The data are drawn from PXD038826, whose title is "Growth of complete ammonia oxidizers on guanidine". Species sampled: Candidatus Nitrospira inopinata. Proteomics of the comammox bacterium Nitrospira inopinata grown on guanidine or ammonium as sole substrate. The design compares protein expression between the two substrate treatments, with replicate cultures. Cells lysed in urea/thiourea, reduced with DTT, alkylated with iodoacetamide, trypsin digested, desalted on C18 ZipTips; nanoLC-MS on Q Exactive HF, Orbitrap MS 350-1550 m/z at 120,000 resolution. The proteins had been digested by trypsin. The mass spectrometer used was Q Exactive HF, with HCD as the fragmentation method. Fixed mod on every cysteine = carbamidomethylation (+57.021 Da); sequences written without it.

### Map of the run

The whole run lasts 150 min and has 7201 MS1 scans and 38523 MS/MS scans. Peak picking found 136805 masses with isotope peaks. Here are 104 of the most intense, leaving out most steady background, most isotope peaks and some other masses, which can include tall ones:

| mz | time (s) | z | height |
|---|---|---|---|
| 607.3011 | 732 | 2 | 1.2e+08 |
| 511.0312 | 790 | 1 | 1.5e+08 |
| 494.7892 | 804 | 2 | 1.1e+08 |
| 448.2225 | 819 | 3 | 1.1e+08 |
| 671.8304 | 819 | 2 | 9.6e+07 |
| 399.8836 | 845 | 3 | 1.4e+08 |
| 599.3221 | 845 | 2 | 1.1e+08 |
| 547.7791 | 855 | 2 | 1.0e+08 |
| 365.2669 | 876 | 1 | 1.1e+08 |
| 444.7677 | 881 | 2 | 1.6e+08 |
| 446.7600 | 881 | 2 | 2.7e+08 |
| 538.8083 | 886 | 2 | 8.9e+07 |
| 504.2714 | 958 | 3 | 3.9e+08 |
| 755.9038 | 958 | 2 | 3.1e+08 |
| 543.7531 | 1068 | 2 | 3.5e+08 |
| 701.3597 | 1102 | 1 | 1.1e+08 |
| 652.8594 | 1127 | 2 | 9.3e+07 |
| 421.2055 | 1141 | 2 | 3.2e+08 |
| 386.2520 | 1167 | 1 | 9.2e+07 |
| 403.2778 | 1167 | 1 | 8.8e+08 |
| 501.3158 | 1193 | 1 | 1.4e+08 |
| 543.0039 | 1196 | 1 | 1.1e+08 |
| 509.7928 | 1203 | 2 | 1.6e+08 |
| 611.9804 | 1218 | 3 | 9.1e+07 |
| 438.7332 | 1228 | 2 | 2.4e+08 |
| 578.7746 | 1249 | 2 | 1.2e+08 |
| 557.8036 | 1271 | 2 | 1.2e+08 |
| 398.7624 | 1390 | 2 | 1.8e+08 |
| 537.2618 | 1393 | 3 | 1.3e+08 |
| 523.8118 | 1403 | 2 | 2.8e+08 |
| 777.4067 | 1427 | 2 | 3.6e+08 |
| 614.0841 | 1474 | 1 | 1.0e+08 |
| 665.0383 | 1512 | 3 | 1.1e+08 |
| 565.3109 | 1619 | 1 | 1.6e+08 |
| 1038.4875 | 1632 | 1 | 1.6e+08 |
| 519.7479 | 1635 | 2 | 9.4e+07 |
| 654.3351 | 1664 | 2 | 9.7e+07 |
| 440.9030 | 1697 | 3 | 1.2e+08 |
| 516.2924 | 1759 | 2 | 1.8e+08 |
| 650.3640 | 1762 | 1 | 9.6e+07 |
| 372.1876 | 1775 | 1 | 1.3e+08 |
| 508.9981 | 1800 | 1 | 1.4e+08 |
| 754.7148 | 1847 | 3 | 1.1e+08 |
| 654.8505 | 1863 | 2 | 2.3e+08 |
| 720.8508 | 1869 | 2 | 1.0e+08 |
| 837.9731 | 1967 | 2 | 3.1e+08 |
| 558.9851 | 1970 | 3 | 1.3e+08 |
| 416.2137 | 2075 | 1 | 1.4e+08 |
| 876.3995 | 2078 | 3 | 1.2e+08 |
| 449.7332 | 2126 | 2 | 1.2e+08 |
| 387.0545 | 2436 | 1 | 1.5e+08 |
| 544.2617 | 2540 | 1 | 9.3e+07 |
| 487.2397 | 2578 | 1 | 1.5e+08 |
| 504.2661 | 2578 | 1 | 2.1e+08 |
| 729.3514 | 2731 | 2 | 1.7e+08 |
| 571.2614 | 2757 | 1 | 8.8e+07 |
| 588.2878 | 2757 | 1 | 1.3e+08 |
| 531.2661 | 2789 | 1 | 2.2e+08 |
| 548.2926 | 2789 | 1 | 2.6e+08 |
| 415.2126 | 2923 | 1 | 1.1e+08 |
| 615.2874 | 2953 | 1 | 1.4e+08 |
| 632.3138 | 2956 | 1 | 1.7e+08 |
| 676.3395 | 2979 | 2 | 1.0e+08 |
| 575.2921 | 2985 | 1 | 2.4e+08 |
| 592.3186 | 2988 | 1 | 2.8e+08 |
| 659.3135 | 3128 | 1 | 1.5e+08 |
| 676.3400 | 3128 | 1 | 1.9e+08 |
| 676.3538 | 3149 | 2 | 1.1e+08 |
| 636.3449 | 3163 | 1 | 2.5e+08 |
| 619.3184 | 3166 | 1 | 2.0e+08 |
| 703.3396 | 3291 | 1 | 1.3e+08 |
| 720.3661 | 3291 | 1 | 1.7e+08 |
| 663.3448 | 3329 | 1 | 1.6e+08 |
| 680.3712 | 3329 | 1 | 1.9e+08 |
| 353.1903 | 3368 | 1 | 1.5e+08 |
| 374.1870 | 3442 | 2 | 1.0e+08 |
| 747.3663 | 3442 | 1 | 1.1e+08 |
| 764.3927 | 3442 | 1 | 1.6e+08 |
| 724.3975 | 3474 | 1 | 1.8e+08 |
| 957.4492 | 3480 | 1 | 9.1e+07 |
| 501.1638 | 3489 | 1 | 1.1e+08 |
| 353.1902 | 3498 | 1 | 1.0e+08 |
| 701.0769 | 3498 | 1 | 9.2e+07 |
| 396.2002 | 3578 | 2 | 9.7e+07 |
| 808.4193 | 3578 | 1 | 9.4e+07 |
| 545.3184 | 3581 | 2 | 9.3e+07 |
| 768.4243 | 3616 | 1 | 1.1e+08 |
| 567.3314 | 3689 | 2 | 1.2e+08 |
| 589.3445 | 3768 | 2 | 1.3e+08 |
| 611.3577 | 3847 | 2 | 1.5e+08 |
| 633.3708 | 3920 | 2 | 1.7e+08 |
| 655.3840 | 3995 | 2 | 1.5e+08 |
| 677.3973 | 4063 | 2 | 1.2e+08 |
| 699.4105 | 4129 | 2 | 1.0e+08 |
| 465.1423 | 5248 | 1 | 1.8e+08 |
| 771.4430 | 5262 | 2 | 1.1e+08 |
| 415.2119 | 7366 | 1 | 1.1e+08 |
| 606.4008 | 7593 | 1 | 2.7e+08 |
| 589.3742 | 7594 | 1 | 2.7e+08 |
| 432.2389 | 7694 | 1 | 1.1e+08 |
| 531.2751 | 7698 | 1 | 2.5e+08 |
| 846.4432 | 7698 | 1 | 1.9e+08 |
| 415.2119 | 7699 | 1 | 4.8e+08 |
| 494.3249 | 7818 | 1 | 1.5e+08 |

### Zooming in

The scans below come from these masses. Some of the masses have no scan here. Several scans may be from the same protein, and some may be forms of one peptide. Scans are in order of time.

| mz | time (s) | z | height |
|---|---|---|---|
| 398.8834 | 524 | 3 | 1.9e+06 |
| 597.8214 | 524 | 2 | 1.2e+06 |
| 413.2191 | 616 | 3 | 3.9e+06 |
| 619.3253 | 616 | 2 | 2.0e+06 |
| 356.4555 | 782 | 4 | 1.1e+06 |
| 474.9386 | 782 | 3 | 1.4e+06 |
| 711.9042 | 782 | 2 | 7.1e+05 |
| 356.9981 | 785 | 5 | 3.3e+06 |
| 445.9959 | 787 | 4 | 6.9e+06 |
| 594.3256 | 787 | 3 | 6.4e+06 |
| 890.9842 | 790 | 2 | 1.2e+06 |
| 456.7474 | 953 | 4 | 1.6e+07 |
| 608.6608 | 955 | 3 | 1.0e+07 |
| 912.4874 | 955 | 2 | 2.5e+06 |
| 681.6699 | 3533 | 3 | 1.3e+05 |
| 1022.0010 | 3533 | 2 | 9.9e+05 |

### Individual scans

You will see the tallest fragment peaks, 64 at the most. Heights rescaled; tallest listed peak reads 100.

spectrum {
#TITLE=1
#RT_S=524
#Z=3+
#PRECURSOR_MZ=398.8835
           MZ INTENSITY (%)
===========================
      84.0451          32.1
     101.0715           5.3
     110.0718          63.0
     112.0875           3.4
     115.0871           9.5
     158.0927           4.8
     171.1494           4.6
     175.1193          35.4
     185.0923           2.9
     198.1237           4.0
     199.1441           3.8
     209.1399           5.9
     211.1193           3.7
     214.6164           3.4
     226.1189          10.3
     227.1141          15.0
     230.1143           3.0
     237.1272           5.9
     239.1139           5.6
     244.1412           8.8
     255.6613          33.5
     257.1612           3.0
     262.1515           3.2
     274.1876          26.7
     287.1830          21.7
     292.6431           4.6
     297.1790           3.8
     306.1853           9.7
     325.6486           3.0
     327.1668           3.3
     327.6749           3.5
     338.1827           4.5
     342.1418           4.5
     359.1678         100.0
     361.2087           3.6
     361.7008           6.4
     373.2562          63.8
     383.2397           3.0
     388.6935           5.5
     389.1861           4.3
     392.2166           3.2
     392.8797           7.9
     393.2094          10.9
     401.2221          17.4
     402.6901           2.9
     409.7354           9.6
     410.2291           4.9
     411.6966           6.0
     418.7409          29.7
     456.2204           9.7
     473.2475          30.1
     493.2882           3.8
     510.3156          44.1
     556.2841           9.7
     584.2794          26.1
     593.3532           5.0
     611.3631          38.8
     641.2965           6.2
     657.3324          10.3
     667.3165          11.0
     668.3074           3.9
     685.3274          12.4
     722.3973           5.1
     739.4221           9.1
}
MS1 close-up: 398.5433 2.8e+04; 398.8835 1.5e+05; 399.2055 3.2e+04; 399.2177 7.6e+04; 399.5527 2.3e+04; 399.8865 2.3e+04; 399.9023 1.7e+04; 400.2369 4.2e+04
Likeliest peptide: SRDPQTHVVR (very strong)
Fragment ions: 84.0451 (imm Q-NH3), 101.0715 (imm Q), 110.0718 (imm H), 112.0875 (imm R-NH3), 158.0927 (y1-NH3), 171.1494 (VV-CO internal), 175.1193 (y1), 198.1237 (PQ-CO internal), 199.1441 (VV internal), 211.1193 (TH-CO internal), 226.1189 (PQ internal), 227.1141 (b2-NH3), 230.1143 (QT internal), 239.1139 (TH internal), 244.1412 (b2), 255.6613 (y4^2+), 257.1612 (y2-NH3), 274.1876 (y2), 292.6431 (b5^2+), 297.1790 (y5-H2O^2+), 306.1853 (y5^2+), 327.1668 (PQT internal), 338.1827 (THV internal), 342.1418 (b3-NH3), 359.1678 (b3), 361.2087 (y6-H2O^2+), 361.7008 (y6-NH3^2+), 373.2562 (y3), 392.8797 (prec-H2O^3+), 393.2094 (prec-NH3^3+), 402.6901 (b7-H2O^2+), 409.7354 (y7-H2O^2+), 410.2291 (y7-NH3^2+), 411.6966 (b7^2+), 418.7409 (y7^2+), 456.2204 (b4), 493.2882 (y4-NH3), 510.3156 (y4), 556.2841 (a5), 584.2794 (b5), 593.3532 (y5-H2O), 611.3631 (y5), 657.3324 (a6), 667.3165 (b6-H2O), 668.3074 (b6-NH3), 685.3274 (b6), 722.3973 (y6-NH3), 739.4221 (y6)

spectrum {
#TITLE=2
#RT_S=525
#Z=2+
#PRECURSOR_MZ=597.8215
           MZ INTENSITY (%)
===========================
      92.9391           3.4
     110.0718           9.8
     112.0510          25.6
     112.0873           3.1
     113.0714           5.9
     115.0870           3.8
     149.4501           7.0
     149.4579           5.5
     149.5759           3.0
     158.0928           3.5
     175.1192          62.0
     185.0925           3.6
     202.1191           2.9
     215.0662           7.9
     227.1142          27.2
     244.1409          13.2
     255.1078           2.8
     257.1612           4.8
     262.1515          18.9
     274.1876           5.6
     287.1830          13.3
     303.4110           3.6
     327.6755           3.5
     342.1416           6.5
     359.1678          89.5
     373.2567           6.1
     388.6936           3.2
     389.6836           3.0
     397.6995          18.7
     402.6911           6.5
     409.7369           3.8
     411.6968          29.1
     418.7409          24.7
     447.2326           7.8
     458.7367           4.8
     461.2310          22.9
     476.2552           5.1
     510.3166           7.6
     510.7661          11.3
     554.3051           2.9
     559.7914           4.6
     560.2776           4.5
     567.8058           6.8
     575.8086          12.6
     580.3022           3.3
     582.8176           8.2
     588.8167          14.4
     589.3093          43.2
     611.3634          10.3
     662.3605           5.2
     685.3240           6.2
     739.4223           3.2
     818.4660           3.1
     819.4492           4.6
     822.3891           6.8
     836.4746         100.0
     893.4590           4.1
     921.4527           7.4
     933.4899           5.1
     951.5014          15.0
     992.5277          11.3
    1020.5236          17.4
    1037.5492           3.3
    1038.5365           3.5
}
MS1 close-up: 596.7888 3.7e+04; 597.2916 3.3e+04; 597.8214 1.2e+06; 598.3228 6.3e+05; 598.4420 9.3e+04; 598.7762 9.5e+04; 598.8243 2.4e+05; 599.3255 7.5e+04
Same neutral mass as scan 1, at another charge and at about the same time. The peaks in common include that scan's b7^2+, y1, y2, y3, y4, y5, y6 and y7^2+.
Likeliest peptide: SRDPQTHVVR (very strong)
Fragment ions: 110.0718 (imm H), 112.0873 (imm R-NH3), 158.0928 (y1-NH3), 175.1192 (y1), 227.1142 (b2-NH3), 244.1409 (b2), 257.1612 (y2-NH3), 274.1876 (y2), 342.1416 (b3-NH3), 359.1678 (b3), 373.2567 (y3), 402.6911 (b7-H2O^2+), 409.7369 (y7-H2O^2+), 411.6968 (b7^2+), 418.7409 (y7^2+), 461.2310 (b8^2+), 476.2552 (y8^2+), 510.3166 (y4), 510.7661 (b9^2+), 554.3051 (y9^2+), 588.8167 (prec-H2O^2+), 589.3093 (prec-NH3^2+), 611.3634 (y5), 662.3605 (PQTHVV internal), 685.3240 (b6), 739.4223 (y6), 818.4660 (y7-H2O), 819.4492 (y7-NH3), 822.3891 (b7), 836.4746 (y7), 893.4590 (a8), 921.4527 (b8), 933.4899 (y8-H2O), 951.5014 (y8), 992.5277 (a9), 1020.5236 (b9)

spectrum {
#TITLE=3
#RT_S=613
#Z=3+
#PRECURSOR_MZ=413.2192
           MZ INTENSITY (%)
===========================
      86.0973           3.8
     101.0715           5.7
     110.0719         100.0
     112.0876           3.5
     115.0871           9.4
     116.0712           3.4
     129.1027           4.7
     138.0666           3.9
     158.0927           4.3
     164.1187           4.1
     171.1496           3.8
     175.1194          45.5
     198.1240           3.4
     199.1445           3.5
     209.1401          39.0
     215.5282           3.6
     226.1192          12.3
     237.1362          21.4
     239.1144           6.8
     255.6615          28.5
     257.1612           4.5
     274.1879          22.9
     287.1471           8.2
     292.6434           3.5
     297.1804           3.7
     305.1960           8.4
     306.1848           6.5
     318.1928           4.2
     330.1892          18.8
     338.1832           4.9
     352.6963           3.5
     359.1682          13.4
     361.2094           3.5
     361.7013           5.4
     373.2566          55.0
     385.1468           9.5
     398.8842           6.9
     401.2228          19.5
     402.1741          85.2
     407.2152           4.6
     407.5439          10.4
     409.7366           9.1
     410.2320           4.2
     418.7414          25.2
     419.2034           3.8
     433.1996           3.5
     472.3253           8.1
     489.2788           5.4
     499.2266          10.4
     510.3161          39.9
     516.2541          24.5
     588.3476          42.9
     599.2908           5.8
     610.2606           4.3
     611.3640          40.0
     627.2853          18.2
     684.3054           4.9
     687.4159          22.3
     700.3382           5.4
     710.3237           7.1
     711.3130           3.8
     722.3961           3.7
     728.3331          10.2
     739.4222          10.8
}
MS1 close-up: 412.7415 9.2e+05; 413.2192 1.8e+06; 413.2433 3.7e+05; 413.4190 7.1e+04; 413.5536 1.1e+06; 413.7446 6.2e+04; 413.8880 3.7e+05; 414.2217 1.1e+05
Against scan 1, the neutral mass is about 43.01 Da heavier. The peaks in common include that scan's y2, y3, y4, y4^2+, y5, y5^2+, y6 and y7^2+. Shifted by that mass: that scan's b2 to 287.1471, b3 to 402.1741, b4 to 499.2266, b5 to 627.2853, b6 to 728.3331.
Likeliest peptide: [Carbamyl]-SRDPQTHVVR (moderate)
Fragment ions: 101.0715 (imm Q), 110.0719 (imm H), 112.0876 (imm R-NH3), 158.0927 (y1-NH3), 171.1496 (VV-CO internal), 175.1194 (y1), 198.1240 (PQ-CO internal), 199.1445 (VV internal), 209.1401 (HV-CO internal), 226.1192 (PQ internal), 237.1362 (HV internal), 239.1144 (TH internal), 255.6615 (y4^2+), 257.1612 (y2-NH3), 274.1879 (y2), 287.1471 (b2), 297.1804 (y5-H2O^2+), 306.1848 (y5^2+), 338.1832 (THV internal), 361.2094 (y6-H2O^2+), 361.7013 (y6-NH3^2+), 373.2566 (y3), 385.1468 (b3-NH3), 402.1741 (b3), 407.2152 (prec-H2O^3+), 407.5439 (prec-NH3^3+), 409.7366 (y7-H2O^2+), 410.2320 (y7-NH3^2+), 418.7414 (y7^2+), 433.1996 (b7^2+), 499.2266 (b4), 510.3161 (y4), 599.2908 (a5), 610.2606 (b5-NH3), 611.3640 (y5), 627.2853 (b5), 700.3382 (a6), 710.3237 (b6-H2O), 711.3130 (b6-NH3), 722.3961 (y6-NH3), 728.3331 (b6), 739.4222 (y6)

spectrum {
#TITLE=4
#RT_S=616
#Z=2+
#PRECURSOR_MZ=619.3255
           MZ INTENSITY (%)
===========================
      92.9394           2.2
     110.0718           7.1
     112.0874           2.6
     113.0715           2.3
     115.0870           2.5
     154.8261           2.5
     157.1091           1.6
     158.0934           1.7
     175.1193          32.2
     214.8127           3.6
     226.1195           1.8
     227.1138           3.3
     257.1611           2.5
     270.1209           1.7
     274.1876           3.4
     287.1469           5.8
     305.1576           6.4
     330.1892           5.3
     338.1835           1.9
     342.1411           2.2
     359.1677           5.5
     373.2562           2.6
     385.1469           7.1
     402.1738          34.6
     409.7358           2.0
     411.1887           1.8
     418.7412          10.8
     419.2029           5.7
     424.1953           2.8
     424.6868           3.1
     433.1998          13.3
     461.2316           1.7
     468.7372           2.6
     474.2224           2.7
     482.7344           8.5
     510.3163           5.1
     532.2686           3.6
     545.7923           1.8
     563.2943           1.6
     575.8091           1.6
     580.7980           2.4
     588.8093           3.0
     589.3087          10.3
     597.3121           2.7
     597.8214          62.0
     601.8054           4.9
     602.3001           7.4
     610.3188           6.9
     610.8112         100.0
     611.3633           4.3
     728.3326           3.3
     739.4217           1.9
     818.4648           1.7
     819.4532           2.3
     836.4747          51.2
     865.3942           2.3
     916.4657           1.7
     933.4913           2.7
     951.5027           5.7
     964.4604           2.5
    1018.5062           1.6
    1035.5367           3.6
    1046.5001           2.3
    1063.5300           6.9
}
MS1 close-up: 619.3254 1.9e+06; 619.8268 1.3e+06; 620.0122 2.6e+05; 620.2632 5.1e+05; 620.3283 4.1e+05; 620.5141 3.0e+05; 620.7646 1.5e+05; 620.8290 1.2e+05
Relative to scan 1, this peptide measures about 43.01 Da heavier. Recurring here: that scan's y1, y2, y3, y4, y5, y6 and y7^2+. Shifted by that mass, divided by the ion's charge: that scan's b2 to 287.1469, b3 to 402.1738, b6 to 728.3326, b7^2+ to 433.1998.
Likeliest peptide: [Carbamyl]-SRDPQTHVVR (moderate)
Fragment ions: 110.0718 (imm H), 112.0874 (imm R-NH3), 157.1091 (y1-H2O), 158.0934 (y1-NH3), 175.1193 (y1), 226.1195 (PQ internal), 257.1611 (y2-NH3), 270.1209 (b2-NH3), 274.1876 (y2), 287.1469 (b2), 338.1835 (THV internal), 373.2562 (y3), 385.1469 (b3-NH3), 402.1738 (b3), 409.7358 (y7-H2O^2+), 418.7412 (y7^2+), 424.1953 (b7-H2O^2+), 424.6868 (b7-NH3^2+), 433.1998 (b7^2+), 474.2224 (b8-NH3^2+), 482.7344 (b8^2+), 510.3163 (y4), 532.2686 (b9^2+), 545.7923 (y9-NH3^2+), 563.2943 (PQTHV internal), 610.3188 (prec-H2O^2+), 610.8112 (prec-NH3^2+), 611.3633 (y5), 728.3326 (b6), 739.4217 (y6), 818.4648 (y7-H2O), 819.4532 (y7-NH3), 836.4747 (y7), 865.3942 (b7), 933.4913 (y8-H2O), 951.5027 (y8), 964.4604 (b8), 1035.5367 (a9), 1046.5001 (b9-NH3), 1063.5300 (b9)

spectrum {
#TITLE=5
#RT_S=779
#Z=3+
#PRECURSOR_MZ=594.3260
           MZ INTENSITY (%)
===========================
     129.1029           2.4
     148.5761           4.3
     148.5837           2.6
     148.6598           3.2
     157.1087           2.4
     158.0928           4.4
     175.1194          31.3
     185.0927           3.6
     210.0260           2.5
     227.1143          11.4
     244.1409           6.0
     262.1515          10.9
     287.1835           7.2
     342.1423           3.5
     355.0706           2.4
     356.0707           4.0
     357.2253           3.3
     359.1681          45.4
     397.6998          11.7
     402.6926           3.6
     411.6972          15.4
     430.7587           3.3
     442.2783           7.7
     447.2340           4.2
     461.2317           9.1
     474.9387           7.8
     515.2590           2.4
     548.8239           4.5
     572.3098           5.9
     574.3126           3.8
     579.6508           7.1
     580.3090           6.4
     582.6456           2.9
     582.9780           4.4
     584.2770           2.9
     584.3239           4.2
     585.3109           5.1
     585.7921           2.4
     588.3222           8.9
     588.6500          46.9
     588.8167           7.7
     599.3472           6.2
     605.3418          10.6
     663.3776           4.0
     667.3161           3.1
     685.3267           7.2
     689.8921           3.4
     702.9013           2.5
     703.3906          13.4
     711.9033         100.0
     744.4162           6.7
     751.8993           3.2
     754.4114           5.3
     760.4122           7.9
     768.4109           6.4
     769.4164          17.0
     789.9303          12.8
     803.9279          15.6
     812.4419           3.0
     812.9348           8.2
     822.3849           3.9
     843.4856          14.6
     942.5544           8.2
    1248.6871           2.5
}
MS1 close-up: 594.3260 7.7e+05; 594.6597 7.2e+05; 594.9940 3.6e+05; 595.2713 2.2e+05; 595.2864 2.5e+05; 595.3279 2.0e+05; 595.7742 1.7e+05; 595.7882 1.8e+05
Against scan 1, this peptide measures about 586.33 Da heavier. Recurring here: scan 1's b2, b3, b5, b6, b7^2+ and y1. Shifted by that mass, divided by the ion's charge: that scan's y4^2+ to 548.8239 (y9^2+ here), y5^2+ to 599.3472 (y10^2+ here), y7^2+ to 711.9033 (y12^2+ here).
Likeliest peptide: SRDPQTHVVRYPVAR (very strong)
Fragment ions: 157.1087 (y1-H2O), 158.0928 (y1-NH3), 175.1194 (y1), 227.1143 (b2-NH3), 244.1409 (b2), 342.1423 (b3-NH3), 359.1681 (b3), 402.6926 (b7-H2O^2+), 411.6972 (b7^2+), 430.7587 (y7^2+), 442.2783 (y4), 461.2317 (b8^2+), 474.9387 (y12^3+), 548.8239 (y9^2+), 580.3090 (b10-NH3^2+), 584.2770 (b5), 588.3222 (prec-H2O^3+), 588.6500 (prec-NH3^3+), 588.8167 (b10^2+), 599.3472 (y10^2+), 605.3418 (y5), 663.3776 (y11^2+), 667.3161 (b6-H2O), 685.3267 (b6), 702.9013 (y12-H2O^2+), 703.3906 (y12-NH3^2+), 711.9033 (y12^2+), 744.4162 (y6-NH3), 760.4122 (y13-H2O^2+), 768.4109 (b13^2+), 769.4164 (y13^2+), 803.9279 (b14^2+), 822.3849 (b7), 843.4856 (y7-NH3), 942.5544 (y8-NH3)

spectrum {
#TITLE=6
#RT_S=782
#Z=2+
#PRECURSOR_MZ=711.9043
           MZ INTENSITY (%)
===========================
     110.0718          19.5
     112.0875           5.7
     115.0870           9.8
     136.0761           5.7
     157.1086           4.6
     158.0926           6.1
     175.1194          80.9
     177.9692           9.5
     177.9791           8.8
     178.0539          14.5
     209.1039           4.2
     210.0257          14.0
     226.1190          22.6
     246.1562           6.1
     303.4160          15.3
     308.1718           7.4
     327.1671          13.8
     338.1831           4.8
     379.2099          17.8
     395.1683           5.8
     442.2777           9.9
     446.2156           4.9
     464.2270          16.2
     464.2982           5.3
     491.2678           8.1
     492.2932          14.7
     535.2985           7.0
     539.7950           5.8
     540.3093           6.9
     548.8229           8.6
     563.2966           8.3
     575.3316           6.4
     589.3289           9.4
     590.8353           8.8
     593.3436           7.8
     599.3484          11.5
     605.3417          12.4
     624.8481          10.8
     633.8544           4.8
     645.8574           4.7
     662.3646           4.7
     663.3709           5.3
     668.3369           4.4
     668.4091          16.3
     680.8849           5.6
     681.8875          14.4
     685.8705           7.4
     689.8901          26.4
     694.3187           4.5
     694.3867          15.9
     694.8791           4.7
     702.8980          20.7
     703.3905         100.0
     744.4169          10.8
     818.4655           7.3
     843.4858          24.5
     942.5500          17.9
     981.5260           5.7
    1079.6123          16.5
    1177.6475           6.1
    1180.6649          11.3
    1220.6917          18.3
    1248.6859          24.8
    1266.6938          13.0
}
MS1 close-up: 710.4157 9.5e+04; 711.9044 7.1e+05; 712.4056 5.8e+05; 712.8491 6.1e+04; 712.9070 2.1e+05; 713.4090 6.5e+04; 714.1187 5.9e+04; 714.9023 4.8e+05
Compared with scan 5, the neutral mass is about 358.16 Da lighter. The peaks in common include that scan's y1, y4, y5, y9^2+, y10^2+ and y11^2+. Shifted by that mass, divided by the ion's charge: scan 5's b5 to 226.1190 (b2 here), b6 to 327.1671 (b3 here), b7 to 464.2270 (b4 here), b13^2+ to 589.3289 (b10^2+ here), b14^2+ to 624.8481 (b11^2+ here).
Likeliest peptide: PQTHVVRYPVAR (very strong)
Fragment ions: 110.0718 (imm H), 112.0875 (imm R-NH3), 136.0761 (imm Y), 157.1086 (y1-H2O), 158.0926 (y1-NH3), 175.1194 (y1), 226.1190 (b2), 246.1562 (y2), 327.1671 (b3), 338.1831 (THV internal), 442.2777 (y4), 446.2156 (b4-H2O), 464.2270 (b4), 491.2678 (b8^2+), 535.2985 (a5), 539.7950 (b9^2+), 540.3093 (y9-NH3^2+), 548.8229 (y9^2+), 563.2966 (b5), 589.3289 (b10^2+), 590.8353 (y10-NH3^2+), 599.3484 (y10^2+), 605.3417 (y5), 624.8481 (b11^2+), 662.3646 (b6), 663.3709 (y11^2+), 702.8980 (prec-H2O^2+), 703.3905 (prec-NH3^2+), 744.4169 (y6-NH3), 818.4655 (b7), 843.4858 (y7-NH3), 942.5500 (y8-NH3), 981.5260 (b8), 1079.6123 (y9-NH3), 1177.6475 (b10), 1180.6649 (y10-NH3), 1220.6917 (a11), 1248.6859 (b11)

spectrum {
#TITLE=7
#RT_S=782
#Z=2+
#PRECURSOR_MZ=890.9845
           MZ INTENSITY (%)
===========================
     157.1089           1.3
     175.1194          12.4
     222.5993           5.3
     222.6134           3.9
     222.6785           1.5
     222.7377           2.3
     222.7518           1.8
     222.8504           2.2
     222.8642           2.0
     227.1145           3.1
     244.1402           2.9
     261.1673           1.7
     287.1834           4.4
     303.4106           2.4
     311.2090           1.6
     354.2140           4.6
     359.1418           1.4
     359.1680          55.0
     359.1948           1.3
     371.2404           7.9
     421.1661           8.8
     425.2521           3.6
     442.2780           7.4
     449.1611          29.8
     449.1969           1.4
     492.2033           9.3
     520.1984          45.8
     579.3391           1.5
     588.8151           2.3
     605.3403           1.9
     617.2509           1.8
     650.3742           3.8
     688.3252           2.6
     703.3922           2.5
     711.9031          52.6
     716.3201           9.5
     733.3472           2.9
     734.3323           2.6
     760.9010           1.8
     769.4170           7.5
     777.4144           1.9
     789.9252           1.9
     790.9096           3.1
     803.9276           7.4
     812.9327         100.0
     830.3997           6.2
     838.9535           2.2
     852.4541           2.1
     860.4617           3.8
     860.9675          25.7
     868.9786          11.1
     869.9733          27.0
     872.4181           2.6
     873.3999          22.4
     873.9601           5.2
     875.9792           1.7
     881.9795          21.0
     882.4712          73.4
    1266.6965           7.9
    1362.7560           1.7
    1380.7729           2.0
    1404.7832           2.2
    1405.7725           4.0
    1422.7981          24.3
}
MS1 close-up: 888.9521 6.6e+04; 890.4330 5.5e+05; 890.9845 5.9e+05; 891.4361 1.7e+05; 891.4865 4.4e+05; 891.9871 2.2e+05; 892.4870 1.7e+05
Same neutral mass as scan 5, in a different charge state and at about the same time. The peaks in common include that scan's b3, b10^2+, b14^2+, y1, y4, y5, y12^2+ and y13^2+.
Likeliest peptide: SRDPQTHVVRYPVAR (strong)
Fragment ions: 157.1089 (y1-H2O), 175.1194 (y1), 227.1145 (b2-NH3), 244.1402 (b2), 359.1680 (b3), 425.2521 (y4-NH3), 442.2780 (y4), 588.8151 (b10^2+), 605.3403 (y5), 703.3922 (y12-NH3^2+), 711.9031 (y12^2+), 760.9010 (y13-NH3^2+), 769.4170 (y13^2+), 803.9276 (b14^2+), 838.9535 (y14-NH3^2+), 881.9795 (prec-H2O^2+), 882.4712 (prec-NH3^2+), 1404.7832 (y12-H2O), 1405.7725 (y12-NH3), 1422.7981 (y12)

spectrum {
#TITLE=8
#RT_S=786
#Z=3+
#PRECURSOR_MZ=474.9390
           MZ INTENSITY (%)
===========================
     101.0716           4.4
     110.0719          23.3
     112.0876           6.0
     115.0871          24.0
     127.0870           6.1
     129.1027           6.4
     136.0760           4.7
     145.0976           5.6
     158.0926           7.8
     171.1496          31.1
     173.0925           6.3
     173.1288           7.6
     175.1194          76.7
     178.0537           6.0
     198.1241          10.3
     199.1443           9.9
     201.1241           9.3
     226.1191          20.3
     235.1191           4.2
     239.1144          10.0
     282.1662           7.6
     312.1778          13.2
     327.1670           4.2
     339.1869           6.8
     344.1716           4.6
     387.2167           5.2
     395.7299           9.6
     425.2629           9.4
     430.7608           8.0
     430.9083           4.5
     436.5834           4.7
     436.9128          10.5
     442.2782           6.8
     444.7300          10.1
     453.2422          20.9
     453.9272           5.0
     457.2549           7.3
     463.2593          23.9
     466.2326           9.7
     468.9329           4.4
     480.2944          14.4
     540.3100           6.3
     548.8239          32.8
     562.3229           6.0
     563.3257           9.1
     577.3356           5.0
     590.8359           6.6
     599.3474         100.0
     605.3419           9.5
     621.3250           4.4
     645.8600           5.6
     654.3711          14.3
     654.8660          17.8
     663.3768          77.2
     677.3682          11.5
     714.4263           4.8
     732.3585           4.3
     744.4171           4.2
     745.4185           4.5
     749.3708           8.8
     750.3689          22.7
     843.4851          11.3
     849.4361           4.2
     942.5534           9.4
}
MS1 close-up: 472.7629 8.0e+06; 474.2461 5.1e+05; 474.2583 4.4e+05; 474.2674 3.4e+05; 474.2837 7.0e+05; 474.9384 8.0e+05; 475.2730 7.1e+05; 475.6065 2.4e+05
The same neutral mass as scan 6, at another charge and at about the same time. The peaks in common include that scan's b2, b3, y1, y4, y5, y9^2+, y10^2+ and y11^2+.
Likeliest peptide: PQTHVVRYPVAR (very strong)
Fragment ions: 101.0716 (imm Q), 110.0719 (imm H), 112.0876 (imm R-NH3), 136.0760 (imm Y), 158.0926 (y1-NH3), 171.1496 (VV-CO internal), 175.1194 (y1), 198.1241 (a2), 199.1443 (VV internal), 226.1191 (b2), 239.1144 (TH internal), 327.1670 (b3), 430.7608 (y7^2+), 442.2782 (y4), 468.9329 (prec-H2O^3+), 480.2944 (y8^2+), 540.3100 (y9-NH3^2+), 548.8239 (y9^2+), 590.8359 (y10-NH3^2+), 599.3474 (y10^2+), 605.3419 (y5), 654.3711 (y11-H2O^2+), 654.8660 (y11-NH3^2+), 663.3768 (y11^2+), 744.4171 (y6-NH3), 843.4851 (y7-NH3), 942.5534 (y8-NH3)

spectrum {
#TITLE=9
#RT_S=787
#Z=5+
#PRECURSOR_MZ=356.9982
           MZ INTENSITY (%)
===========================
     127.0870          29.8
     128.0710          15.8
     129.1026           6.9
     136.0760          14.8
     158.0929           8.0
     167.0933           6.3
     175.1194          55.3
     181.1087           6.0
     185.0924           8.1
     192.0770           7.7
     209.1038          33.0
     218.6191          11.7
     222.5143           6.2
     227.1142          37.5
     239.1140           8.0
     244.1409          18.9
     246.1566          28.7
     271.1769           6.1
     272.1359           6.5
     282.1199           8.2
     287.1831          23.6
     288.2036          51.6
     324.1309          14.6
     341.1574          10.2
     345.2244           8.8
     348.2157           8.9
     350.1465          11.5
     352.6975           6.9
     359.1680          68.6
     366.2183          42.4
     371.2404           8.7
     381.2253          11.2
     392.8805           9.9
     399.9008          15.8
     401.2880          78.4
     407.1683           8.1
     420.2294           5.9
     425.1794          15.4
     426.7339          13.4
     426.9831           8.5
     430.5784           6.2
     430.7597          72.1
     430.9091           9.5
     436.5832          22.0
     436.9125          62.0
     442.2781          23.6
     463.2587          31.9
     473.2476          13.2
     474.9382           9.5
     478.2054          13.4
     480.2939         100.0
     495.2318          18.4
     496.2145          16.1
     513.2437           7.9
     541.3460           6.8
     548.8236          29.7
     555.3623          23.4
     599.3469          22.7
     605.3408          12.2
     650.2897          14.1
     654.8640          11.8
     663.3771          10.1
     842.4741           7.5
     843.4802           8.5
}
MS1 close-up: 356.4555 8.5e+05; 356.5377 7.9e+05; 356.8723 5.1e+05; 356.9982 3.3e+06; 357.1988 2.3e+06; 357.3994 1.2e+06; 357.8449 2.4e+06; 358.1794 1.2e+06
The same neutral mass as scan 7, in a different charge state and at about the same time. Shared peaks include that scan's b2, b3, y1, y4 and y5.
Likeliest peptide: SRDPQTHVVRYPVAR (very strong)
Fragment ions: 136.0760 (imm Y), 158.0929 (y1-NH3), 175.1194 (y1), 227.1142 (b2-NH3), 239.1140 (TH internal), 244.1409 (b2), 246.1566 (y2), 272.1359 (RD internal), 341.1574 (b3-H2O), 345.2244 (y3), 359.1680 (b3), 366.2183 (y9^3+), 381.2253 (y6^2+), 392.8805 (b10^3+), 399.9008 (y10^3+), 430.7597 (y7^2+), 442.2781 (y4), 474.9382 (y12^3+), 480.2939 (y8^2+), 548.8236 (y9^2+), 599.3469 (y10^2+), 605.3408 (y5), 654.8640 (y11-NH3^2+), 663.3771 (y11^2+), 843.4802 (y7-NH3)

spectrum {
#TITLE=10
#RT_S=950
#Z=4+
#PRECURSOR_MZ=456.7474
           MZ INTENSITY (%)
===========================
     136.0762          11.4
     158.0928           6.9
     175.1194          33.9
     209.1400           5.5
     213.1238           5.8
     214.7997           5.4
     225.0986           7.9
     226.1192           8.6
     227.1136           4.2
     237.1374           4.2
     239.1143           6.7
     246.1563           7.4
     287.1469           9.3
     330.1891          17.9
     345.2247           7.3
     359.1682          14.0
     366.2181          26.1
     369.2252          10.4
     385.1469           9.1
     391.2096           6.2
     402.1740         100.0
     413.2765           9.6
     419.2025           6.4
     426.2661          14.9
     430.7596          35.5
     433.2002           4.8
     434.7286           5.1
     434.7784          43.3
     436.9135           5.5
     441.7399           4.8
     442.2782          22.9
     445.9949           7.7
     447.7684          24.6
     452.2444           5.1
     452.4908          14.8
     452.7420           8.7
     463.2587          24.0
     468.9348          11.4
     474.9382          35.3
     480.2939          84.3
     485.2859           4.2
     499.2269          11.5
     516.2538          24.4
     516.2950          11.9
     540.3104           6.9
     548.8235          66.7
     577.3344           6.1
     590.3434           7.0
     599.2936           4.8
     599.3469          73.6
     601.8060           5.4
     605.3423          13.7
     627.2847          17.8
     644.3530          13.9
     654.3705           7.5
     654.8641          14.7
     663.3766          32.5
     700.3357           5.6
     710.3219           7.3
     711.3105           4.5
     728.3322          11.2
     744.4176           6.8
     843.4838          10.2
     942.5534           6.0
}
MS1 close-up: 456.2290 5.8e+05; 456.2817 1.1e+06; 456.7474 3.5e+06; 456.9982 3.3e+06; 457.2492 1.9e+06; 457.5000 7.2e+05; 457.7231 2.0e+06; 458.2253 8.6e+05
Relative to scan 5, the neutral mass is about 43.00 Da heavier. The peaks in common include scan 5's y1, y4, y5, y7^2+, y9^2+, y10^2+, y11^2+ and y12^3+. Moved by the same mass, divided by the ion's charge: that scan's b2 to 287.1469, b3 to 402.1740, b5 to 627.2847, b6 to 728.3322, b7^2+ to 433.2002.
Likeliest peptide: [Carbamyl]-SRDPQTHVVRYPVAR (moderate)
Fragment ions: 136.0762 (imm Y), 158.0928 (y1-NH3), 175.1194 (y1), 209.1400 (HV-CO internal), 226.1192 (PQ internal), 237.1374 (HV internal), 239.1143 (TH internal), 246.1563 (y2), 287.1469 (b2), 345.2247 (y3), 366.2181 (y9^3+), 385.1469 (b3-NH3), 402.1740 (b3), 430.7596 (y7^2+), 433.2002 (b7^2+), 442.2782 (y4), 452.2444 (prec-H2O^4+), 452.4908 (prec-NH3^4+), 452.7420 (prec-NH3^4+ M+1), 474.9382 (y12^3+), 480.2939 (y8^2+), 499.2269 (b4), 516.2950 (VRYP internal), 540.3104 (y9-NH3^2+), 548.8235 (y9^2+), 590.3434 (y10-H2O^2+), 599.2936 (a5), 599.3469 (y10^2+), 601.8060 (b10-NH3^2+), 605.3423 (y5), 627.2847 (b5), 654.3705 (y11-H2O^2+), 654.8641 (y11-NH3^2+), 663.3766 (y11^2+), 700.3357 (a6), 710.3219 (b6-H2O), 711.3105 (b6-NH3), 728.3322 (b6), 744.4176 (y6-NH3), 843.4838 (y7-NH3), 942.5534 (y8-NH3)

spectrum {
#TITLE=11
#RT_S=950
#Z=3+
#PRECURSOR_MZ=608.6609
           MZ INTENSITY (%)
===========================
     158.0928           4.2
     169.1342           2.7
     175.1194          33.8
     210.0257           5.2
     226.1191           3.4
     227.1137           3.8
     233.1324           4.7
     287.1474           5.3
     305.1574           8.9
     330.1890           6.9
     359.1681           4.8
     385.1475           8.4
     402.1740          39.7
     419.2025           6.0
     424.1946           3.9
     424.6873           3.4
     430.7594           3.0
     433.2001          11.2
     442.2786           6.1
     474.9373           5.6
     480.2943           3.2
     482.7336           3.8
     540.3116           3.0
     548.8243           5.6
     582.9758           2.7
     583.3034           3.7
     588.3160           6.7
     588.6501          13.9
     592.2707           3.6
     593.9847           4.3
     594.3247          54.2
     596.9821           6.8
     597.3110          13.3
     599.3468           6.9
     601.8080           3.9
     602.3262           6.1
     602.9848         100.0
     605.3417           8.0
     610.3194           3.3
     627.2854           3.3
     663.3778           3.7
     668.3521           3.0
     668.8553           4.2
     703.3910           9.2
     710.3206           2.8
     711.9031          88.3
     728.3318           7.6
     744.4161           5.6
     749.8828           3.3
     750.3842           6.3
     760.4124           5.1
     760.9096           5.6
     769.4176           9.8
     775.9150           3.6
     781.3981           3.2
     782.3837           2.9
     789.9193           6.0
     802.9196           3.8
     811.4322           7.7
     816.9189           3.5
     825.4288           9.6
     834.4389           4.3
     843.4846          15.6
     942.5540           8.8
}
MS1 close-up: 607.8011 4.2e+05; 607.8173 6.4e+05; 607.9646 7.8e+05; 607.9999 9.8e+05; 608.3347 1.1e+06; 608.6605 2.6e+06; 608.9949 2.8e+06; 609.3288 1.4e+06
Relative to scan 5, this peptide measures about 43.00 Da heavier. Recurring here: scan 5's y5, y7^2+, y9^2+, y10^2+, y11^2+, y12^2+, y12^3+ and y13^2+. Moved by the same mass, divided by the ion's charge: that scan's b2 to 287.1474, b3 to 402.1740, b5 to 627.2854, b6 to 728.3318, b7^2+ to 433.2001.
Likeliest peptide: [Carbamyl]-SRDPQTHVVRYPVAR (moderate)
Fragment ions: 158.0928 (y1-NH3), 175.1194 (y1), 226.1191 (PQ internal), 287.1474 (b2), 385.1475 (b3-NH3), 402.1740 (b3), 424.1946 (b7-H2O^2+), 424.6873 (b7-NH3^2+), 430.7594 (y7^2+), 433.2001 (b7^2+), 442.2786 (y4), 474.9373 (y12^3+), 480.2943 (y8^2+), 482.7336 (b8^2+), 540.3116 (y9-NH3^2+), 548.8243 (y9^2+), 588.3160 (y5-NH3), 599.3468 (y10^2+), 601.8080 (b10-NH3^2+), 602.9848 (prec-NH3^3+), 605.3417 (y5), 610.3194 (b10^2+), 627.2854 (b5), 663.3778 (y11^2+), 703.3910 (y12-NH3^2+), 710.3206 (b6-H2O), 711.9031 (y12^2+), 728.3318 (b6), 744.4161 (y6-NH3), 760.4124 (y13-H2O^2+), 760.9096 (y13-NH3^2+), 769.4176 (y13^2+), 781.3981 (b13-NH3^2+), 789.9193 (b13^2+), 816.9189 (b14-NH3^2+), 825.4288 (b14^2+), 843.4846 (y7-NH3), 942.5540 (y8-NH3)

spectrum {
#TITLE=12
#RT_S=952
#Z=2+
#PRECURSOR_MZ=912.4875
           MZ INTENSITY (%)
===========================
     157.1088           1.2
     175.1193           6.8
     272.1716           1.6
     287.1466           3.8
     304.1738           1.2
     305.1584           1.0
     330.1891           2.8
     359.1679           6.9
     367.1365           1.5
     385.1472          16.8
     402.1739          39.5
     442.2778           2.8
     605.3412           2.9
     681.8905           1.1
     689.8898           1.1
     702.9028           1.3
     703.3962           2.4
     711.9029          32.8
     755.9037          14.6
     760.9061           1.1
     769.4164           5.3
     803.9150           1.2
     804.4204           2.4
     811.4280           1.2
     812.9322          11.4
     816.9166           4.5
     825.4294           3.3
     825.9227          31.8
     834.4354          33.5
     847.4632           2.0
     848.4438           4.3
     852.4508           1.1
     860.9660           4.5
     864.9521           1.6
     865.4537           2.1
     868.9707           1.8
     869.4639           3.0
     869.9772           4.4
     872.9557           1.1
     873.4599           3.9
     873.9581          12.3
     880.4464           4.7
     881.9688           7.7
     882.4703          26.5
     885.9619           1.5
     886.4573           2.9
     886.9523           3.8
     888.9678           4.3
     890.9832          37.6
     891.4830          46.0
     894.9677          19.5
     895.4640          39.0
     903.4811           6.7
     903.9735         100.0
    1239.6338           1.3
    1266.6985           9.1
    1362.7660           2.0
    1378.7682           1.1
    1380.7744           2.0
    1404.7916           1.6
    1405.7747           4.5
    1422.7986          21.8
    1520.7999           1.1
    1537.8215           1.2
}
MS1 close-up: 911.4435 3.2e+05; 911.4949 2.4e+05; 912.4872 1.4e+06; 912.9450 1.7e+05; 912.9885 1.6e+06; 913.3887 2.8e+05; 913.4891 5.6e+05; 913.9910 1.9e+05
Likeliest peptide: [Carbamyl]-SRDPQTHVVRYPVAR (very weak)
Fragment ions: 157.1088 (y1-H2O), 175.1193 (y1), 287.1466 (b2), 385.1472 (b3-NH3), 402.1739 (b3), 442.2778 (y4), 605.3412 (y5), 702.9028 (y12-H2O^2+), 703.3962 (y12-NH3^2+), 711.9029 (y12^2+), 760.9061 (y13-NH3^2+), 769.4164 (y13^2+), 816.9166 (b14-NH3^2+), 825.4294 (b14^2+), 847.4632 (y14^2+), 903.4811 (prec-H2O^2+), 903.9735 (prec-NH3^2+), 1404.7916 (y12-H2O), 1405.7747 (y12-NH3), 1422.7986 (y12), 1520.7999 (y13-NH3), 1537.8215 (y13)

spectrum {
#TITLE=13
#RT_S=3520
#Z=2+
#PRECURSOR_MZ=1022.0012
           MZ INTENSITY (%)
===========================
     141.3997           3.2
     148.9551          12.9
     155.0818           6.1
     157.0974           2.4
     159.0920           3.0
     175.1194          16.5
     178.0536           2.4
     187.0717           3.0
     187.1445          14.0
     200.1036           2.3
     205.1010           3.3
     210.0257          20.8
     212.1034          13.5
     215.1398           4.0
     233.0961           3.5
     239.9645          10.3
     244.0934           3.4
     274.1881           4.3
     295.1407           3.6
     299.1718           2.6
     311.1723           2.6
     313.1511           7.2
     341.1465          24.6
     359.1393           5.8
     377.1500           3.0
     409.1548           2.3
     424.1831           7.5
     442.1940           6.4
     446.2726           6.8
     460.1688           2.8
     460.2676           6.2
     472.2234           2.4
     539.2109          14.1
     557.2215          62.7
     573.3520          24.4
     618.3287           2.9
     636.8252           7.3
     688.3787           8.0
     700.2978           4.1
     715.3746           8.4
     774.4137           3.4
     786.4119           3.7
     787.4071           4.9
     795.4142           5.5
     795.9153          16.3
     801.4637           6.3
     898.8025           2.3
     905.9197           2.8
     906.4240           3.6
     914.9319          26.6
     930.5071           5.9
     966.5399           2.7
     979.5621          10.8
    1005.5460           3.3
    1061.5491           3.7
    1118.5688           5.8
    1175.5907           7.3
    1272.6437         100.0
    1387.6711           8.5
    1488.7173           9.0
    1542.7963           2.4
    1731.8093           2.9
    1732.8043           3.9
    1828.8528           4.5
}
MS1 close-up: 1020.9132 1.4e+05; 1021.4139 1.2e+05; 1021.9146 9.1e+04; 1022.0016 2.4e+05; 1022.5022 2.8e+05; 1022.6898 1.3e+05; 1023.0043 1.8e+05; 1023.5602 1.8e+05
Likeliest peptide: TLPGGETDPGGMEIDLWVR (very strong)
Fragment ions: 155.0818 (PG internal), 159.0920 (imm W), 175.1194 (y1), 187.0717 (GE internal), 187.1445 (a2), 212.1034 (PGG internal), 215.1398 (b2), 244.0934 (GGE internal), 274.1881 (y2), 341.1465 (PGGE internal), 442.1940 (PGGET internal), 460.2676 (y3), 557.2215 (PGGETD internal), 573.3520 (y4), 636.8252 (y11^2+), 688.3787 (y5), 801.4637 (y6), 905.9197 (y17-H2O^2+), 906.4240 (y17-NH3^2+), 914.9319 (y17^2+), 930.5071 (y7), 1061.5491 (y8), 1118.5688 (y9), 1175.5907 (y10), 1272.6437 (y11), 1387.6711 (y12), 1488.7173 (y13), 1731.8093 (y16), 1732.8043 (y16 M+1), 1828.8528 (y17)

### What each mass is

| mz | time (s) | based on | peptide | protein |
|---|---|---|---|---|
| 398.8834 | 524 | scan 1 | SRDPQTHVVR | Uncharacterized protein (A0A0S4KMK7) |
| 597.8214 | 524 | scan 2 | SRDPQTHVVR | Uncharacterized protein (A0A0S4KMK7) |
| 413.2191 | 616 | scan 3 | [Carbamyl]-SRDPQTHVVR (uncertain) | Uncharacterized protein (A0A0S4KMK7), if the peptide is right |
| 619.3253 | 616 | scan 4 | [Carbamyl]-SRDPQTHVVR (uncertain) | Uncharacterized protein (A0A0S4KMK7), if the peptide is right |
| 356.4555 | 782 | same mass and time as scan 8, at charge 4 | PQTHVVRYPVAR | Uncharacterized protein (A0A0S4KMK7) |
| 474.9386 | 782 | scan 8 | PQTHVVRYPVAR | Uncharacterized protein (A0A0S4KMK7) |
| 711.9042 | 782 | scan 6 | PQTHVVRYPVAR | Uncharacterized protein (A0A0S4KMK7) |
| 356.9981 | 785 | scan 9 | SRDPQTHVVRYPVAR | Uncharacterized protein (A0A0S4KMK7) |
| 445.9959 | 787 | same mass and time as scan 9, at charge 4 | SRDPQTHVVRYPVAR | Uncharacterized protein (A0A0S4KMK7) |
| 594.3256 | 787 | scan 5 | SRDPQTHVVRYPVAR | Uncharacterized protein (A0A0S4KMK7) |
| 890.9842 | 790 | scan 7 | SRDPQTHVVRYPVAR | Uncharacterized protein (A0A0S4KMK7) |
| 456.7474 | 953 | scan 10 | [Carbamyl]-SRDPQTHVVRYPVAR (uncertain) | Uncharacterized protein (A0A0S4KMK7), if the peptide is right |
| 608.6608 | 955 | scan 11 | [Carbamyl]-SRDPQTHVVRYPVAR (uncertain) | Uncharacterized protein (A0A0S4KMK7), if the peptide is right |
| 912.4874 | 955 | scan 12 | [Carbamyl]-SRDPQTHVVRYPVAR (only a guess) | Uncharacterized protein (A0A0S4KMK7), if the peptide is right |
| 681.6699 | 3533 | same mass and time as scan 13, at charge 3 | TLPGGETDPGGMEIDLWVR | Uncharacterized protein (A0A0S4KMK7) |
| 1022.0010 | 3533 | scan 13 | TLPGGETDPGGMEIDLWVR | Uncharacterized protein (A0A0S4KMK7) |

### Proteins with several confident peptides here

- Scans 1, 2, 5, 6, 7, 8, 9 and 13: 4 peptides of Uncharacterized protein (NITINOP_0616, A0A0S4KMK7, Candidatus Nitrospira). These scans cover residues 191-224 of its 250 residues. Scans 3, 4, 10, 11 and 12 may belong here too.